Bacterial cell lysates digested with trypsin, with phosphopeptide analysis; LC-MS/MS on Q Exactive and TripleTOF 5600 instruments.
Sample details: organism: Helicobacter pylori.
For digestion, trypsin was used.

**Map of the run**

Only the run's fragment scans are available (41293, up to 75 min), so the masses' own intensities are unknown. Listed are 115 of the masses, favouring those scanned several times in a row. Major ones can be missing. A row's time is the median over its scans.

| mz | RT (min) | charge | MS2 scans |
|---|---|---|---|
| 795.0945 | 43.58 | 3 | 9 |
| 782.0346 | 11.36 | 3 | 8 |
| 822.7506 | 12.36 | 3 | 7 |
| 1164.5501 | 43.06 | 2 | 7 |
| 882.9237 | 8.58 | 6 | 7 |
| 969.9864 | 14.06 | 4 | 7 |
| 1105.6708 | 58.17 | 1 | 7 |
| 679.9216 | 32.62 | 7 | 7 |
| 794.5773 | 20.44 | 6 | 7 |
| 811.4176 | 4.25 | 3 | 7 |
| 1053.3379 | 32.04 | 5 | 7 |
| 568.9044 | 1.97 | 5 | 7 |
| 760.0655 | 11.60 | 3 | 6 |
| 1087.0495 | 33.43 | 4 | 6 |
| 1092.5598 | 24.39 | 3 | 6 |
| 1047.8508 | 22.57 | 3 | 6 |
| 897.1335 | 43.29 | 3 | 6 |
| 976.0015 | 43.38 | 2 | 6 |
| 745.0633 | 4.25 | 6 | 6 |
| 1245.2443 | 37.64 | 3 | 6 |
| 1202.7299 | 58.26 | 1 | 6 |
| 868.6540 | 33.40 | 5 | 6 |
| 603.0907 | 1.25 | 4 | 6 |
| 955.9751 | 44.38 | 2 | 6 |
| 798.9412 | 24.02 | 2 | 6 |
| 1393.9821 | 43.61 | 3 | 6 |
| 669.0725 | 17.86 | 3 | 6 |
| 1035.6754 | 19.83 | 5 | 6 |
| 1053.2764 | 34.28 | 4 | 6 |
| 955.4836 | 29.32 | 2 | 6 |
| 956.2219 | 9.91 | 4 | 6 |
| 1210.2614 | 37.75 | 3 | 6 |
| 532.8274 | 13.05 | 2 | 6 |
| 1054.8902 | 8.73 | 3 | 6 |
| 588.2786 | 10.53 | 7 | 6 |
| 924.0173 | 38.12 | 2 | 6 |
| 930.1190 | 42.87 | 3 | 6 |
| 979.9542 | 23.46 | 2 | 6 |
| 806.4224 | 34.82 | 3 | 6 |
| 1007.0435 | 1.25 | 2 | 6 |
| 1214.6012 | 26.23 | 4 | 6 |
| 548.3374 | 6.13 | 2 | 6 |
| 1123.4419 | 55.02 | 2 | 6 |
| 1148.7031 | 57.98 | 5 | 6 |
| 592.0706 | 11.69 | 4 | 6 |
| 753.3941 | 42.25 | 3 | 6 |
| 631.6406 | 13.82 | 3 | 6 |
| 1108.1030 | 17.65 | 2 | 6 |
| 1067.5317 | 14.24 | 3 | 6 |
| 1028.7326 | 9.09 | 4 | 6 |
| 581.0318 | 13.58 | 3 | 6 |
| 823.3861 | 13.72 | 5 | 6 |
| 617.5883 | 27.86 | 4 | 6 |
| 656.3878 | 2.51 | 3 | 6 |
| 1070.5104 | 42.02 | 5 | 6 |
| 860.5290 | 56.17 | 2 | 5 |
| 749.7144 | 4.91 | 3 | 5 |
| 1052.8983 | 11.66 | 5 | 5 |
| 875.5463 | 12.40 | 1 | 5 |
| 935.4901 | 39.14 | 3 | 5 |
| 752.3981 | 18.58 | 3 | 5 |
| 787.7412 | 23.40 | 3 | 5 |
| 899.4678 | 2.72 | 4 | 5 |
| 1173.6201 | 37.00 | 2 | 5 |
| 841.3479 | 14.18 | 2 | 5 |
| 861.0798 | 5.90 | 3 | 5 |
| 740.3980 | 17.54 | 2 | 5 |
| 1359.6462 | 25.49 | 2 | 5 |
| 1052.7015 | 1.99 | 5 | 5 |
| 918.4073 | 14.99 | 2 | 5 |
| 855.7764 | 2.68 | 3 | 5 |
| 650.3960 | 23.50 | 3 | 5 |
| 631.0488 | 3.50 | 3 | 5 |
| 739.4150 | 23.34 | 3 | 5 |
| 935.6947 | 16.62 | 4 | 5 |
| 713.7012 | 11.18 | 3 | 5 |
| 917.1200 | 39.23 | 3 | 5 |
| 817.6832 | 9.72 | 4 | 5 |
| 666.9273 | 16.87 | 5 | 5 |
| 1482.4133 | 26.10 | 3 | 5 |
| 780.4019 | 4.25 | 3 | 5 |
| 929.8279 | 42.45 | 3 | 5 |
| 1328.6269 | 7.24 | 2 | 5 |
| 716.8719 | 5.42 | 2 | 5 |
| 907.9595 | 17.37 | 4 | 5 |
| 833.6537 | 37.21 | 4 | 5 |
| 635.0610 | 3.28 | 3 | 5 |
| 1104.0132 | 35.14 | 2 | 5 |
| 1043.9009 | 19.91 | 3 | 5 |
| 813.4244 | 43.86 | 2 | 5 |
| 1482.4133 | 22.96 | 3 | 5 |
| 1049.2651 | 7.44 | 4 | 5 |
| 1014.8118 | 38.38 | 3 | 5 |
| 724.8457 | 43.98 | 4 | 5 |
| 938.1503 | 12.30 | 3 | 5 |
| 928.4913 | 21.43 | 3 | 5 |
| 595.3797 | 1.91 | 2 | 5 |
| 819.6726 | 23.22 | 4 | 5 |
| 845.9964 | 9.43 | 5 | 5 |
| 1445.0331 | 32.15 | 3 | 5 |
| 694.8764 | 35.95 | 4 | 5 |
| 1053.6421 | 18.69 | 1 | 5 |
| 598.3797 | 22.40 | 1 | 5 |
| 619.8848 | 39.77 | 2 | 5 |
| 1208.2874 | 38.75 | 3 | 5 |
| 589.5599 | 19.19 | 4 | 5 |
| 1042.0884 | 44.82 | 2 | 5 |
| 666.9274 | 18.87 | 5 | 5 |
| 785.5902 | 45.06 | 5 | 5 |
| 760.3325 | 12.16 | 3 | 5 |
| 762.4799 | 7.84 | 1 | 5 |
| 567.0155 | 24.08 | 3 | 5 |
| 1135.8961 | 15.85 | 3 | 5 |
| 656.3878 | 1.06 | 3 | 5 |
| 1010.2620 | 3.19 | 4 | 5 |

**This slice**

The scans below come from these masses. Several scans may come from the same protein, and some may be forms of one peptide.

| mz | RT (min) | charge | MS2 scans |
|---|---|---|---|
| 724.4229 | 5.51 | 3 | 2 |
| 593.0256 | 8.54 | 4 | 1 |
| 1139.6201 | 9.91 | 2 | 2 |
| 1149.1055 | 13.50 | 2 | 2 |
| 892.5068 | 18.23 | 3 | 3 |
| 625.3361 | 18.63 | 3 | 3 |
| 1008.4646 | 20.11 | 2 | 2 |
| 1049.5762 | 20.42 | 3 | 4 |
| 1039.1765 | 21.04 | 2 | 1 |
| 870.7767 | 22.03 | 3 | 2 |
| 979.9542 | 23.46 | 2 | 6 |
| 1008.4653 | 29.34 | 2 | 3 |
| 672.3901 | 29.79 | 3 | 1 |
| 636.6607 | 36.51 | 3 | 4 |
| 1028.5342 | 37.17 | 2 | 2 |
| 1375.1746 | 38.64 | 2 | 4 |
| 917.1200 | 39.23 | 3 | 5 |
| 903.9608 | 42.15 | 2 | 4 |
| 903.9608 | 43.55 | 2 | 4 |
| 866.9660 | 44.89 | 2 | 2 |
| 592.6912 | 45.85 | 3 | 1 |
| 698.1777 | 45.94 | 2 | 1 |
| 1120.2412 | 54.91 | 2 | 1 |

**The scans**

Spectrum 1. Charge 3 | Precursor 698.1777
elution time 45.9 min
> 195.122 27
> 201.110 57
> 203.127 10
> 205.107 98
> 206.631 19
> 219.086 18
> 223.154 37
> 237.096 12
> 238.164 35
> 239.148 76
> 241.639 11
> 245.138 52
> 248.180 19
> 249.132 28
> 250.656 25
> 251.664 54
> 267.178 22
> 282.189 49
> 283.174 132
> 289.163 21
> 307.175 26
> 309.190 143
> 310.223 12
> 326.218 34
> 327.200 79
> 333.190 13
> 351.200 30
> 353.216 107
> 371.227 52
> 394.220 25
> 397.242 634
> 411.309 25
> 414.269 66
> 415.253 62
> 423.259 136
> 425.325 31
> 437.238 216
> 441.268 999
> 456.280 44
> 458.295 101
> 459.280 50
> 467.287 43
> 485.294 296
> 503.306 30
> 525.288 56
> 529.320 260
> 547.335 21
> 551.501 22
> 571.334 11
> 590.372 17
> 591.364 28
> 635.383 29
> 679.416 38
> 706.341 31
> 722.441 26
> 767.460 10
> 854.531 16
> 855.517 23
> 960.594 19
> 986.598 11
Fragment ions: no assignments
Matches: unassigned

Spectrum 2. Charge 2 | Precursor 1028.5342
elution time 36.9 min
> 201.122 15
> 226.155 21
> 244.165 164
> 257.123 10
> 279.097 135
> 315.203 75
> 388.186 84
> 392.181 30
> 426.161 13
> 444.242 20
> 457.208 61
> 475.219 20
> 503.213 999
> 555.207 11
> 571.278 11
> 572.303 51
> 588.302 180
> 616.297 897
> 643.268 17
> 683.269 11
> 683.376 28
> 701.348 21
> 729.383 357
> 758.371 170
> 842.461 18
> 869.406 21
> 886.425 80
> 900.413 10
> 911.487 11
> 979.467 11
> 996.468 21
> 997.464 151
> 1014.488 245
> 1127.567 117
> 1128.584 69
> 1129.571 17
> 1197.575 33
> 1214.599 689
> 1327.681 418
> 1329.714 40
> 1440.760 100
Fragment ions: {"201.12": "int LS", "226.16": "y2-H2O", "244.17": "y2", "257.12": "int QQ", "279.10": "int YD", "315.20": "y3", "388.19": "b3", "392.18": "int LYD", "444.24": "y4", "475.22": "a4", "503.21": "b4", "572.30": "y5", "588.30": "a5", "616.30": "b5", "701.35": "y6", "729.38": "b6", "758.37": "y7", "842.46": "b7", "869.41": "y8-NH3", "886.43": "y8", "911.49": "b8-H2O", "996.47": "y9-H2O", "997.46": "y9-NH3", "1014.49": "y9", "1127.57": "y10", "1128.58": "y10 iso1", "1129.57": "y10 iso2", "1197.58": "y11-NH3", "1214.60": "y11", "1327.68": "y12", "1440.76": "y13"}
Matches:
1. [-17.0265]-QLYDLLLSIQQGEQEAPK | 99%

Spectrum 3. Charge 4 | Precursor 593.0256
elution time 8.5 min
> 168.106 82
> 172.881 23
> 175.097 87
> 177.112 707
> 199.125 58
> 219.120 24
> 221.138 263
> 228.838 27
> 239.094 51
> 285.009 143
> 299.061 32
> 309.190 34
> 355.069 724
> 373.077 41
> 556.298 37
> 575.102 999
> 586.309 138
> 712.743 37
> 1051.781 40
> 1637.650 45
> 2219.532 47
Fragment ions: no assignments
Matches: no reliable match

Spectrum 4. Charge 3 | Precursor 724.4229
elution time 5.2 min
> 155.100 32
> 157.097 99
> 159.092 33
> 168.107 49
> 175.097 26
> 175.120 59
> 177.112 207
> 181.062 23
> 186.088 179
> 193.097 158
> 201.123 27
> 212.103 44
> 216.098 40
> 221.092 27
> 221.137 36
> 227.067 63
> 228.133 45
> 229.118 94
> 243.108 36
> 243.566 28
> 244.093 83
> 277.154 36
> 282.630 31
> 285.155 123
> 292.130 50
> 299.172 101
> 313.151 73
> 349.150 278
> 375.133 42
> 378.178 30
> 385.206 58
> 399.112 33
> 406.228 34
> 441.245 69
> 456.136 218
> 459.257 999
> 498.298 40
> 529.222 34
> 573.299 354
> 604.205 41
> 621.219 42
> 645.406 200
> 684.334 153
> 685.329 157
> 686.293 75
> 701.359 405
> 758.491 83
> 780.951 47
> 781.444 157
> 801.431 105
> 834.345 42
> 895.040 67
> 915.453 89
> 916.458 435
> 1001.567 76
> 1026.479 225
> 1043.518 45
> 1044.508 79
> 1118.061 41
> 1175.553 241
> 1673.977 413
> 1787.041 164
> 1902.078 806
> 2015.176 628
Fragment ions: {"157.10": "b2", "175.12": "y1", "385.21": "b4", "498.30": "b5", "645.41": "y6", "758.49": "y7", "780.95": "y14++", "1001.57": "y9", "1673.98": "y15", "1787.04": "y16", "1902.08": "y17", "2015.18": "y18"}
Matches:
1. GVLDLLNFGLKNELASLAKR | 90%

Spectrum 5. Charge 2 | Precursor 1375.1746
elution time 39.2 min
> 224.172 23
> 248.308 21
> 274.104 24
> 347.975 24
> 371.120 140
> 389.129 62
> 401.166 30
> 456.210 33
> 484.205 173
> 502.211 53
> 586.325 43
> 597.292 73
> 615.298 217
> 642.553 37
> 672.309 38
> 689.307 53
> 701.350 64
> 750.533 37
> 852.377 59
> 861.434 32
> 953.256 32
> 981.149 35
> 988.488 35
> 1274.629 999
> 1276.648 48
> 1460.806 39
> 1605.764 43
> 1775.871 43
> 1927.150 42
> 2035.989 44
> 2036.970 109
Fragment ions: {"274.10": "int GDT", "371.12": "b4-H2O", "389.13": "b4", "484.21": "b5-H2O", "502.21": "b5", "586.33": "y4", "597.29": "b6-H2O", "615.30": "b6", "689.31": "int PEYAID", "701.35": "y5", "1274.63": "y10", "2035.99": "y18"}
Matches:
1. DGDTILVGGFGLC[+57.0215]GIPEYAIDYIYK | 90%

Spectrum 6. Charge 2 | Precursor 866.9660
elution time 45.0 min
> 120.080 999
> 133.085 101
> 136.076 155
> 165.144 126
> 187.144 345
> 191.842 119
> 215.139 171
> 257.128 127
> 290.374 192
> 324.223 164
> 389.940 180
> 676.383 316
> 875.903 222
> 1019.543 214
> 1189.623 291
Fragment ions: {"187.14": "a2", "215.14": "b2", "676.38": "y6", "1019.54": "y9", "1189.62": "y11"}
Matches:
1. TLESLGLEVDTTIVDK | 90%

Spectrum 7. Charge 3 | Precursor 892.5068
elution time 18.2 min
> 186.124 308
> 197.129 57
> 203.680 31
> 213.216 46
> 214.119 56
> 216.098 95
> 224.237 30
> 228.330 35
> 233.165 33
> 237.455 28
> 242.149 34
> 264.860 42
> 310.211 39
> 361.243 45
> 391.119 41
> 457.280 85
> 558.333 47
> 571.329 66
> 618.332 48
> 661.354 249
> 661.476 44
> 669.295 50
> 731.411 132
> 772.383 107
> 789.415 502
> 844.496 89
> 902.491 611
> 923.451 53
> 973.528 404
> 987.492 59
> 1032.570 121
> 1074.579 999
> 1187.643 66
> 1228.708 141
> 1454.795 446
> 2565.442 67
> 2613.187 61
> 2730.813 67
Fragment ions: {"197.13": "int PV", "242.15": "int LQ", "310.21": "int PVI", "361.24": "y3", "457.28": "int PVIF", "618.33": "b5", "661.35": "y6", "731.41": "b6", "772.38": "y7-NH3", "789.42": "y7", "844.50": "b7", "902.49": "y8", "973.53": "y9", "1032.57": "b9", "1074.58": "y10", "1187.64": "y11", "1228.71": "b11"}
Matches:
1. IKNDFLISTPVIFITALQDNATLK | 99%

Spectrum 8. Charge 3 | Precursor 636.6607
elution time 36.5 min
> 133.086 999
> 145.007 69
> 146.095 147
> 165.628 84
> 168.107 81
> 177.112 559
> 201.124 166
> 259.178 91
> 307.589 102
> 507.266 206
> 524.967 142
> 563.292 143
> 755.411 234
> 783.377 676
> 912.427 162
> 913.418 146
Fragment ions: {"201.12": "a2", "507.27": "y4", "563.29": "b9++", "755.41": "b6", "783.38": "y6", "912.43": "y7", "913.42": "y7 iso1"}
Matches:
1. DLLHLYLQEFEANFR | 90%

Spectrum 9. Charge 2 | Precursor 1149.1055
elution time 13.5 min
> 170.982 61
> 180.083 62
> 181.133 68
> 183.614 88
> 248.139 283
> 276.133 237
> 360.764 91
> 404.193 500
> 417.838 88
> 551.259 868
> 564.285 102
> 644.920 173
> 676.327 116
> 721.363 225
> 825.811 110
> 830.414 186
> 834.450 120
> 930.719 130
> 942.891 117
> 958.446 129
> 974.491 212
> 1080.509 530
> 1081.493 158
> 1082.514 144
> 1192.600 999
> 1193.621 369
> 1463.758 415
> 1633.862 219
Fragment ions: {"248.14": "a2", "276.13": "b2", "404.19": "b3", "551.26": "b4", "721.36": "b6", "830.41": "y7-NH3", "834.45": "b7", "1192.60": "y10", "1193.62": "y10 iso1", "1463.76": "y13", "1633.86": "y15"}
Matches:
1. [+57.0215]-AFQFLGLSALPTFIC[+57.0215]NDVVK | 40%

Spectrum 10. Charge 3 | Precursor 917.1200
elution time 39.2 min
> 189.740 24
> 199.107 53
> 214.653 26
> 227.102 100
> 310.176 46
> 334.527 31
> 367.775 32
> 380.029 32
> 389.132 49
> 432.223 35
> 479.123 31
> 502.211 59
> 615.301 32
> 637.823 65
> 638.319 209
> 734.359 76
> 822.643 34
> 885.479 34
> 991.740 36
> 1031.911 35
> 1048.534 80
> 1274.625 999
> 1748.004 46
Same neutral mass as scan 5, at another charge and at about the same time. Shared peaks include that scan's b4, b5, b6 and y10.
Fragment ions: {"199.11": "int PE-CO", "227.10": "int PE", "310.18": "y2", "389.13": "b4", "502.21": "b5", "615.30": "b6", "637.82": "y10++", "885.48": "y7", "1048.53": "y8", "1274.63": "y10"}
Matches:
1. DGDTILVGGFGLC[+57.0215]GIPEYAIDYIYK | 90%

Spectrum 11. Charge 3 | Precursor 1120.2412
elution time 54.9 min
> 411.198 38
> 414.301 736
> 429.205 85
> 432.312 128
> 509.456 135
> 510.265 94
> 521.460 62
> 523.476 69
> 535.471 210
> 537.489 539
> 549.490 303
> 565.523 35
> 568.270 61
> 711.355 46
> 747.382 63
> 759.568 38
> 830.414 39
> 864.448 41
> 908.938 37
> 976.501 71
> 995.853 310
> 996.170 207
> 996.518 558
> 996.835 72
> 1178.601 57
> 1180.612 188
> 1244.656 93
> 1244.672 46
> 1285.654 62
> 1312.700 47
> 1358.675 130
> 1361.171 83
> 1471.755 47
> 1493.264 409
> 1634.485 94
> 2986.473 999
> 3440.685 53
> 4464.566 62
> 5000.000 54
Fragment ions: no assignments
Matches: not identified

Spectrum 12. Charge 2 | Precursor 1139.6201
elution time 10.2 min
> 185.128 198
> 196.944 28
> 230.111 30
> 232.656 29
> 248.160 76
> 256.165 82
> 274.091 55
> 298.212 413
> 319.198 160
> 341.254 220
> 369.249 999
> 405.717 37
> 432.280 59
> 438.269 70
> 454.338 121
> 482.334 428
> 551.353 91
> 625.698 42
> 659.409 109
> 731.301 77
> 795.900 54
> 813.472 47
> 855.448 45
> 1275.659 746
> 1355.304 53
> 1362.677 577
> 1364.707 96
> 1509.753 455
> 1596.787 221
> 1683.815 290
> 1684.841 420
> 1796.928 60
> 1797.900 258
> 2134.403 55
Fragment ions: {"185.13": "b2", "248.16": "y2", "256.17": "int ALA", "298.21": "b3", "319.20": "y3", "341.25": "a4", "369.25": "b4", "432.28": "y4", "454.34": "a5", "482.33": "b5", "659.41": "y6", "731.30": "int PNEFEN", "1275.66": "y11", "1362.68": "y12", "1509.75": "y13", "1596.79": "y14", "1683.82": "y15", "1684.84": "y15 iso1"}
Matches:
1. IALAILSSFSPNEFENIIATK | 99%

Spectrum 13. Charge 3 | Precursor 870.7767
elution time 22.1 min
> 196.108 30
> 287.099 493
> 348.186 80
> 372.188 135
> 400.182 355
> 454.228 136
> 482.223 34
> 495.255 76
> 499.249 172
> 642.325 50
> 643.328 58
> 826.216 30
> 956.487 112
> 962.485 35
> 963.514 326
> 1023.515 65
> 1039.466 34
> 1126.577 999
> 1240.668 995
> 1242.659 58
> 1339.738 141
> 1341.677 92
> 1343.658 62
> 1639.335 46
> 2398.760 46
Fragment ions: {"963.51": "y8", "1023.52": "b9", "1126.58": "y9", "1341.68": "y11"}
Matches:
1. LDQYYGVLAFVTNYPNLYDTLK | 60%
Probably mixed in: DGNLVIGLSNIFFSNK/2 at m/z 869.46, with b3 287.10, y3 348.19, b4 400.18, y4 495.26, b5 499.25, y5 642.33, y8 956.49

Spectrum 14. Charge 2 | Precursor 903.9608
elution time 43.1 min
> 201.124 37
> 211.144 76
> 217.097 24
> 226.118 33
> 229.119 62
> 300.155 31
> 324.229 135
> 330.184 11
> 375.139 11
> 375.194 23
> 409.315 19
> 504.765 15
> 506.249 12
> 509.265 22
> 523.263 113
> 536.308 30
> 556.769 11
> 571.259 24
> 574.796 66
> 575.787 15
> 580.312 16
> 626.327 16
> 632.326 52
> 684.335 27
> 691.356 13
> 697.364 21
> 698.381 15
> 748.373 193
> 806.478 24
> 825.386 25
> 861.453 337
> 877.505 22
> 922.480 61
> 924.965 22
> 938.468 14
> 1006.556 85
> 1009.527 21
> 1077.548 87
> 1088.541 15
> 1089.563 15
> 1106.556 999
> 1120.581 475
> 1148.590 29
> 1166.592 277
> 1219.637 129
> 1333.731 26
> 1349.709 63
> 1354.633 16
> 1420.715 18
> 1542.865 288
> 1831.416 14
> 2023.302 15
Fragment ions: {"201.12": "a2", "229.12": "b2", "300.16": "b3", "509.27": "y5", "580.31": "y6", "806.48": "y8", "877.51": "y9", "1006.56": "y10", "1349.71": "y13", "1420.72": "y14"}
Matches:
1. DLASADDIEALIASFGAK | 90%
Probably mixed in: HSANIPAGIFSAPILLPALC[+57.0215]ELFEK/3 at m/z 903.49, with b5 523.26, y4 536.31, b7 691.36, b8 748.37, y6 825.39, b9 861.45, y7 938.47, y9 1106.56, b12 1166.59, y10 1219.64, y13 1542.87

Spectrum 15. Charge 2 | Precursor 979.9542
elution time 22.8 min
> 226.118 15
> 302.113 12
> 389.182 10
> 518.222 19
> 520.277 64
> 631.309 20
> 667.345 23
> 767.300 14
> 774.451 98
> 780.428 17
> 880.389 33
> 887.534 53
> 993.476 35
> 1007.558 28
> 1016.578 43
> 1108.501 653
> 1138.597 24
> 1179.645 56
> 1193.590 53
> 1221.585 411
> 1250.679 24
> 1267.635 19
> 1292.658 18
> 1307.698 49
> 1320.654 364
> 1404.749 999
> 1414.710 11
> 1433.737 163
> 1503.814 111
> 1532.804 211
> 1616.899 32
Fragment ions: {"302.11": "b2", "520.28": "y4", "667.35": "y5", "780.43": "y6", "1007.56": "y9", "1138.60": "y10", "1267.64": "y11", "1414.71": "y12"}
Matches:
1. DWNEFEMGAVLFPFEK | 90%

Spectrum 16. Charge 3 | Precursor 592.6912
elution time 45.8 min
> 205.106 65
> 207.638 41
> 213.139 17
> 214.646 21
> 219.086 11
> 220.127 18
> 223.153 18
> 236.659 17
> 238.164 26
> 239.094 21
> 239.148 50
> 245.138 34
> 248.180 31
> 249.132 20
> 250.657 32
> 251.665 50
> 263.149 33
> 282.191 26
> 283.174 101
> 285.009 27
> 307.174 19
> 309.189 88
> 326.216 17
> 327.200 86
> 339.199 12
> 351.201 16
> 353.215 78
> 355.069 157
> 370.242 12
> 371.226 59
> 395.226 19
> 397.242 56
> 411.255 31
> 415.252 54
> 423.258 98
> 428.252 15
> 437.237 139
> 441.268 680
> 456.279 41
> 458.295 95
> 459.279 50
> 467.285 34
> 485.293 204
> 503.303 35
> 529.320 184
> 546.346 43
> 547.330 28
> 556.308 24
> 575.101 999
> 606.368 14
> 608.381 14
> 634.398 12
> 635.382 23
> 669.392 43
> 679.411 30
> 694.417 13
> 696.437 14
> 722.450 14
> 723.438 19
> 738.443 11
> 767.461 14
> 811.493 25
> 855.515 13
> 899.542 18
Fragment ions: no assignments
Matches: unknown

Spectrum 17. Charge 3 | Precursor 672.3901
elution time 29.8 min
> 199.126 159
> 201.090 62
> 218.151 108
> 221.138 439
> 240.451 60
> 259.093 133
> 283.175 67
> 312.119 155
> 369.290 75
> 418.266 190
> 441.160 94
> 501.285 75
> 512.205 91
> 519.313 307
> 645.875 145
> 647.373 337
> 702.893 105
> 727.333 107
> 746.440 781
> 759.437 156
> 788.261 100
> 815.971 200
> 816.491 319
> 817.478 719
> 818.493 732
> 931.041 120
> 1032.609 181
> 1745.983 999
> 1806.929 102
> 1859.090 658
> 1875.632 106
Relative to scan 4, the neutral mass is about 156.10 Da lighter. Shifted by that mass, divided by the ion's charge: scan 4's y14++ to 702.89 (y13++ here), y17 to 1745.98 (y16 here), y18 to 1859.09 (y17 here).
Fragment ions: {"218.15": "y2", "418.27": "y4", "645.88": "y12++", "702.89": "y13++", "759.44": "y14++", "815.97": "y15++", "1745.98": "y16", "1859.09": "y17"}
Matches:
1. GVLDLLNFGLKNELASLAK | 90%

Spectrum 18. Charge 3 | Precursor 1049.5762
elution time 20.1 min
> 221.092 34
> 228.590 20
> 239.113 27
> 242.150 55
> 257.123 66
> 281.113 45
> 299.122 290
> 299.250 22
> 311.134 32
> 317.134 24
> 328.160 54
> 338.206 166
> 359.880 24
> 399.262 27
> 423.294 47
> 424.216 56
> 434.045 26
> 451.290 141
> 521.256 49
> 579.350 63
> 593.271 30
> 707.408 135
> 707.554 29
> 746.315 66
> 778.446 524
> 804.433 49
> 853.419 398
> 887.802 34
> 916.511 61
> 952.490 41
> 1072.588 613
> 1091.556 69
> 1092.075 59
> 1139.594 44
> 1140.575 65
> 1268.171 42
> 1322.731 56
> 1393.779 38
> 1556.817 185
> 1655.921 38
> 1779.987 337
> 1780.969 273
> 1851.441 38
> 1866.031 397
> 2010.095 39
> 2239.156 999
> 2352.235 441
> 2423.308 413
Fragment ions: {"242.15": "b2", "257.12": "int QQ", "328.16": "int QQA", "338.21": "b3-NH3", "451.29": "b4-NH3", "521.26": "y5", "579.35": "b5-NH3", "707.41": "b6-NH3", "778.45": "b7-NH3", "1072.59": "y10", "1091.56": "y20++", "1092.08": "y20++ iso1", "1322.73": "y12", "1393.78": "y13", "1556.82": "y14", "1655.92": "y15", "1866.03": "y17", "2239.16": "y21", "2352.24": "y22", "2423.31": "y23"}
Matches:
1. QILIQQALGSNDPIVYAHLPIILDETSGK | 80%
2. QILIQEALGSNNPIVYAHLPIILDETSGK | 10%
The evidence is split between these peptides.

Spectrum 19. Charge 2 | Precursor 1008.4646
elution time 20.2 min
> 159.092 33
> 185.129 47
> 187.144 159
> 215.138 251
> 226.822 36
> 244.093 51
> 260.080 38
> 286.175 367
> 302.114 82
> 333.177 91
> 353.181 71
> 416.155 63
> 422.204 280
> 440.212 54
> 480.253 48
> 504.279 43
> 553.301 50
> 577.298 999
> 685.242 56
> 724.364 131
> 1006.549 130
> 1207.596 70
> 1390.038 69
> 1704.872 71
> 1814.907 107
Fragment ions: {"159.09": "immonium W", "244.09": "int NE", "302.11": "b2", "333.18": "y2", "416.16": "b3", "480.25": "y3", "504.28": "y8++", "577.30": "y4", "724.36": "y5"}
Matches:
1. DWNEFEMGAVLFPFE[+57.0215]K | 40%

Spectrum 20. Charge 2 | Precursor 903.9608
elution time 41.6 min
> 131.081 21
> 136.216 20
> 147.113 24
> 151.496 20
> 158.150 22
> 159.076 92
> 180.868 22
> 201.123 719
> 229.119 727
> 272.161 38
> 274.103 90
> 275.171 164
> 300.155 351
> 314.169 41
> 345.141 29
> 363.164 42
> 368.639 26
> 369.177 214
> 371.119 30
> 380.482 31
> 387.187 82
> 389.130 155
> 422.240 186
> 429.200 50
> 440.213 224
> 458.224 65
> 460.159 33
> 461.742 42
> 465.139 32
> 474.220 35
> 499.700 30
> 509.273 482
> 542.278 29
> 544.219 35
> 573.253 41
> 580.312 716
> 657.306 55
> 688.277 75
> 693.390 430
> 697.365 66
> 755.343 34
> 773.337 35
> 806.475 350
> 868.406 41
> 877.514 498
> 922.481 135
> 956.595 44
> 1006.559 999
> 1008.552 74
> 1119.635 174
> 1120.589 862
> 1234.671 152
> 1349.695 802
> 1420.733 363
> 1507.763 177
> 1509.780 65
The same precursor as scan 14. Shared peaks include scan 14's b3, y5, y6, y8, y9, y10, y13 and y14.
Fragment ions: {"131.08": "int AS-CO", "147.11": "y1", "159.08": "int AS", "201.12": "a2", "229.12": "b2", "272.16": "a3", "274.10": "int SAD", "275.17": "y3", "300.16": "b3", "314.17": "int IEA", "345.14": "int ASAD", "363.16": "int ASFG", "369.18": "b4-H2O", "387.19": "b4", "389.13": "int SADD", "422.24": "y4", "429.20": "int DIEA", "440.21": "b5-H2O", "458.22": "b5", "509.27": "y5", "573.25": "b6", "580.31": "y6", "688.28": "b7", "693.39": "y7", "806.48": "y8", "877.51": "y9", "1006.56": "y10", "1119.64": "y11", "1234.67": "y12", "1349.70": "y13", "1420.73": "y14", "1507.76": "y15"}
Matches:
1. DLASADDIEALIASFGAK | 99%

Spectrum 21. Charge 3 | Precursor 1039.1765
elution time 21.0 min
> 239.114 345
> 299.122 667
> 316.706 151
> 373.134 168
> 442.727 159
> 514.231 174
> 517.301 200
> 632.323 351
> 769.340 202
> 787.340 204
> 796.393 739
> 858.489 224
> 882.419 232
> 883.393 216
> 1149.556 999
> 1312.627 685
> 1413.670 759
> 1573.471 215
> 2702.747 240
Fragment ions: {"373.13": "int NEE", "517.30": "y5", "632.32": "y6", "769.34": "b7-H2O", "787.34": "b7", "858.49": "y8", "882.42": "b8-H2O", "883.39": "b8-NH3", "1149.56": "y10", "1312.63": "y11", "1413.67": "y12"}
Matches:
1. ISVDNEEIPIM[+15.9949]DGSALTYC[+57.0215]MLLDEAGIK selected as M+2 | 90%

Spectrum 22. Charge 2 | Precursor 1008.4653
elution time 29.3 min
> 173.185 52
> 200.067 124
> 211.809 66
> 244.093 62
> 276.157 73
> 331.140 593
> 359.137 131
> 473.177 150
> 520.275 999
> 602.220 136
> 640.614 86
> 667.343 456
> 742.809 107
Fragment ions: {"244.09": "int NE", "276.16": "y2", "331.14": "a2", "359.14": "b2", "473.18": "b3", "520.28": "y4", "602.22": "b4", "667.34": "y5"}
Matches:
1. [+57.0215]-DWNEFEMGAVLFPFEK | 35%

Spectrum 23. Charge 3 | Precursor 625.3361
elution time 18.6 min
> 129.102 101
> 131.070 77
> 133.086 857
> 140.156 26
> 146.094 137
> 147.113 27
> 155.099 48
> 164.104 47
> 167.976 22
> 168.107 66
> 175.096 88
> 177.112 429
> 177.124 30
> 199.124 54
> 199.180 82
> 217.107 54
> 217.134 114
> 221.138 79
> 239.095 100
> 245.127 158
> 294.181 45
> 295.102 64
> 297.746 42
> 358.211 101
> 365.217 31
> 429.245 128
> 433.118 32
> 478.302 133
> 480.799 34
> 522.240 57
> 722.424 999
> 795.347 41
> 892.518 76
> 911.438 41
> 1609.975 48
Fragment ions: {"129.10": "y1-H2O", "147.11": "y1", "199.18": "a2", "294.18": "y2", "358.21": "b3", "365.22": "y3", "429.25": "int PFLA", "478.30": "y4", "522.24": "int LMNY", "722.42": "y6", "892.52": "y8", "911.44": "b7"}
Matches:
1. ILMNYFEAGLPFLAFK | 98%

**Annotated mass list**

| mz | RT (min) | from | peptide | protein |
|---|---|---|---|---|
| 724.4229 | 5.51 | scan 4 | GVLDLLNFGLKNELASLAKR | Polyisoprenoid-binding protein (A0A0S1XMA8) |
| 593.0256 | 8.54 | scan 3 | unknown | - |
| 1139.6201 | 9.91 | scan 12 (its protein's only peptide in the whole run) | IALAILSSFSPNEFENIIATK | ruvA (rests on one peptide) |
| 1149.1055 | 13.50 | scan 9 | [+57.0215]-AFQFLGLSALPTFIC[+57.0215]NDVVK (only a guess) | NAD(P)H-dependent oxidoreductase (A0A5M8VN75), if the peptide is right |
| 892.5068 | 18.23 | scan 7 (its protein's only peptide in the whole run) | IKNDFLISTPVIFITALQDNATLK | crdR (rests on one peptide) |
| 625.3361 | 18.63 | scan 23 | ILMNYFEAGLPFLAFK | nrdA |
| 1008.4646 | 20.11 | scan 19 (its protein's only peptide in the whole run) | DWNEFEMGAVLFPFE[+57.0215]K (only a guess) | 4Fe-4S binding protein (A0AAE7TRJ9), if the peptide is right (rests on one peptide) |
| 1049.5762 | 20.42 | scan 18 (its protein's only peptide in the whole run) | QILIQQALGSNDPIVYAHLPIILDETSGK (uncertain) | gltX, if the peptide is right (rests on one peptide) |
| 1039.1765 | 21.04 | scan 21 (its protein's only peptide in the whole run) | ISVDNEEIPIM[+15.9949]DGSALTYC[+57.0215]MLLDEAGIK selected as M+2 | lpxC (rests on one peptide) |
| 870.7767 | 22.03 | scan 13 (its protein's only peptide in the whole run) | LDQYYGVLAFVTNYPNLYDTLK (uncertain) | Peptidase (A0AAX0RHC9), if the peptide is right (rests on one peptide) |
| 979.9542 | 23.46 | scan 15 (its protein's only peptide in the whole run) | DWNEFEMGAVLFPFEK | 4Fe-4S binding protein (A0AAE7TRJ9) (rests on one peptide) |
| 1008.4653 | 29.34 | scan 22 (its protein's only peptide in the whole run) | [+57.0215]-DWNEFEMGAVLFPFEK (only a guess) | 4Fe-4S binding protein (A0AAE7TRJ9), if the peptide is right (rests on one peptide) |
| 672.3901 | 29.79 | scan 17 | GVLDLLNFGLKNELASLAK | Polyisoprenoid-binding protein (A0A0S1XMA8) |
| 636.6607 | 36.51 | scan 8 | DLLHLYLQEFEANFR | Exonuclease (A0ABD7CBT4) |
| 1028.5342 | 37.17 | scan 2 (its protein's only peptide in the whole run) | [-17.0265]-QLYDLLLSIQQGEQEAPK | ilvE (rests on one peptide) |
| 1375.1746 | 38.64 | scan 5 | DGDTILVGGFGLC[+57.0215]GIPEYAIDYIYK | scoA |
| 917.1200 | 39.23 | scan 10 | DGDTILVGGFGLC[+57.0215]GIPEYAIDYIYK | scoA |
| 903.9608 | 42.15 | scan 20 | DLASADDIEALIASFGAK | Chemotaxis protein (A0A377RL64) |
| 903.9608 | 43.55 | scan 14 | DLASADDIEALIASFGAK | Chemotaxis protein (A0A377RL64) |
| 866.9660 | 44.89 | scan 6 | TLESLGLEVDTTIVDK | NAD(P)H-dependent oxidoreductase (A0A5M8VN75) |
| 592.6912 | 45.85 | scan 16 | unknown | - |
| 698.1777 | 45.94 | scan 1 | unknown | - |
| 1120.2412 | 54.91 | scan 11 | unknown | - |

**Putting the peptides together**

- Scans 4 and 17: 2 peptides of Polyisoprenoid-binding protein (BB451_01510, A0A0S1XMA8). These scans cover residues 142-161 of its 184 residues.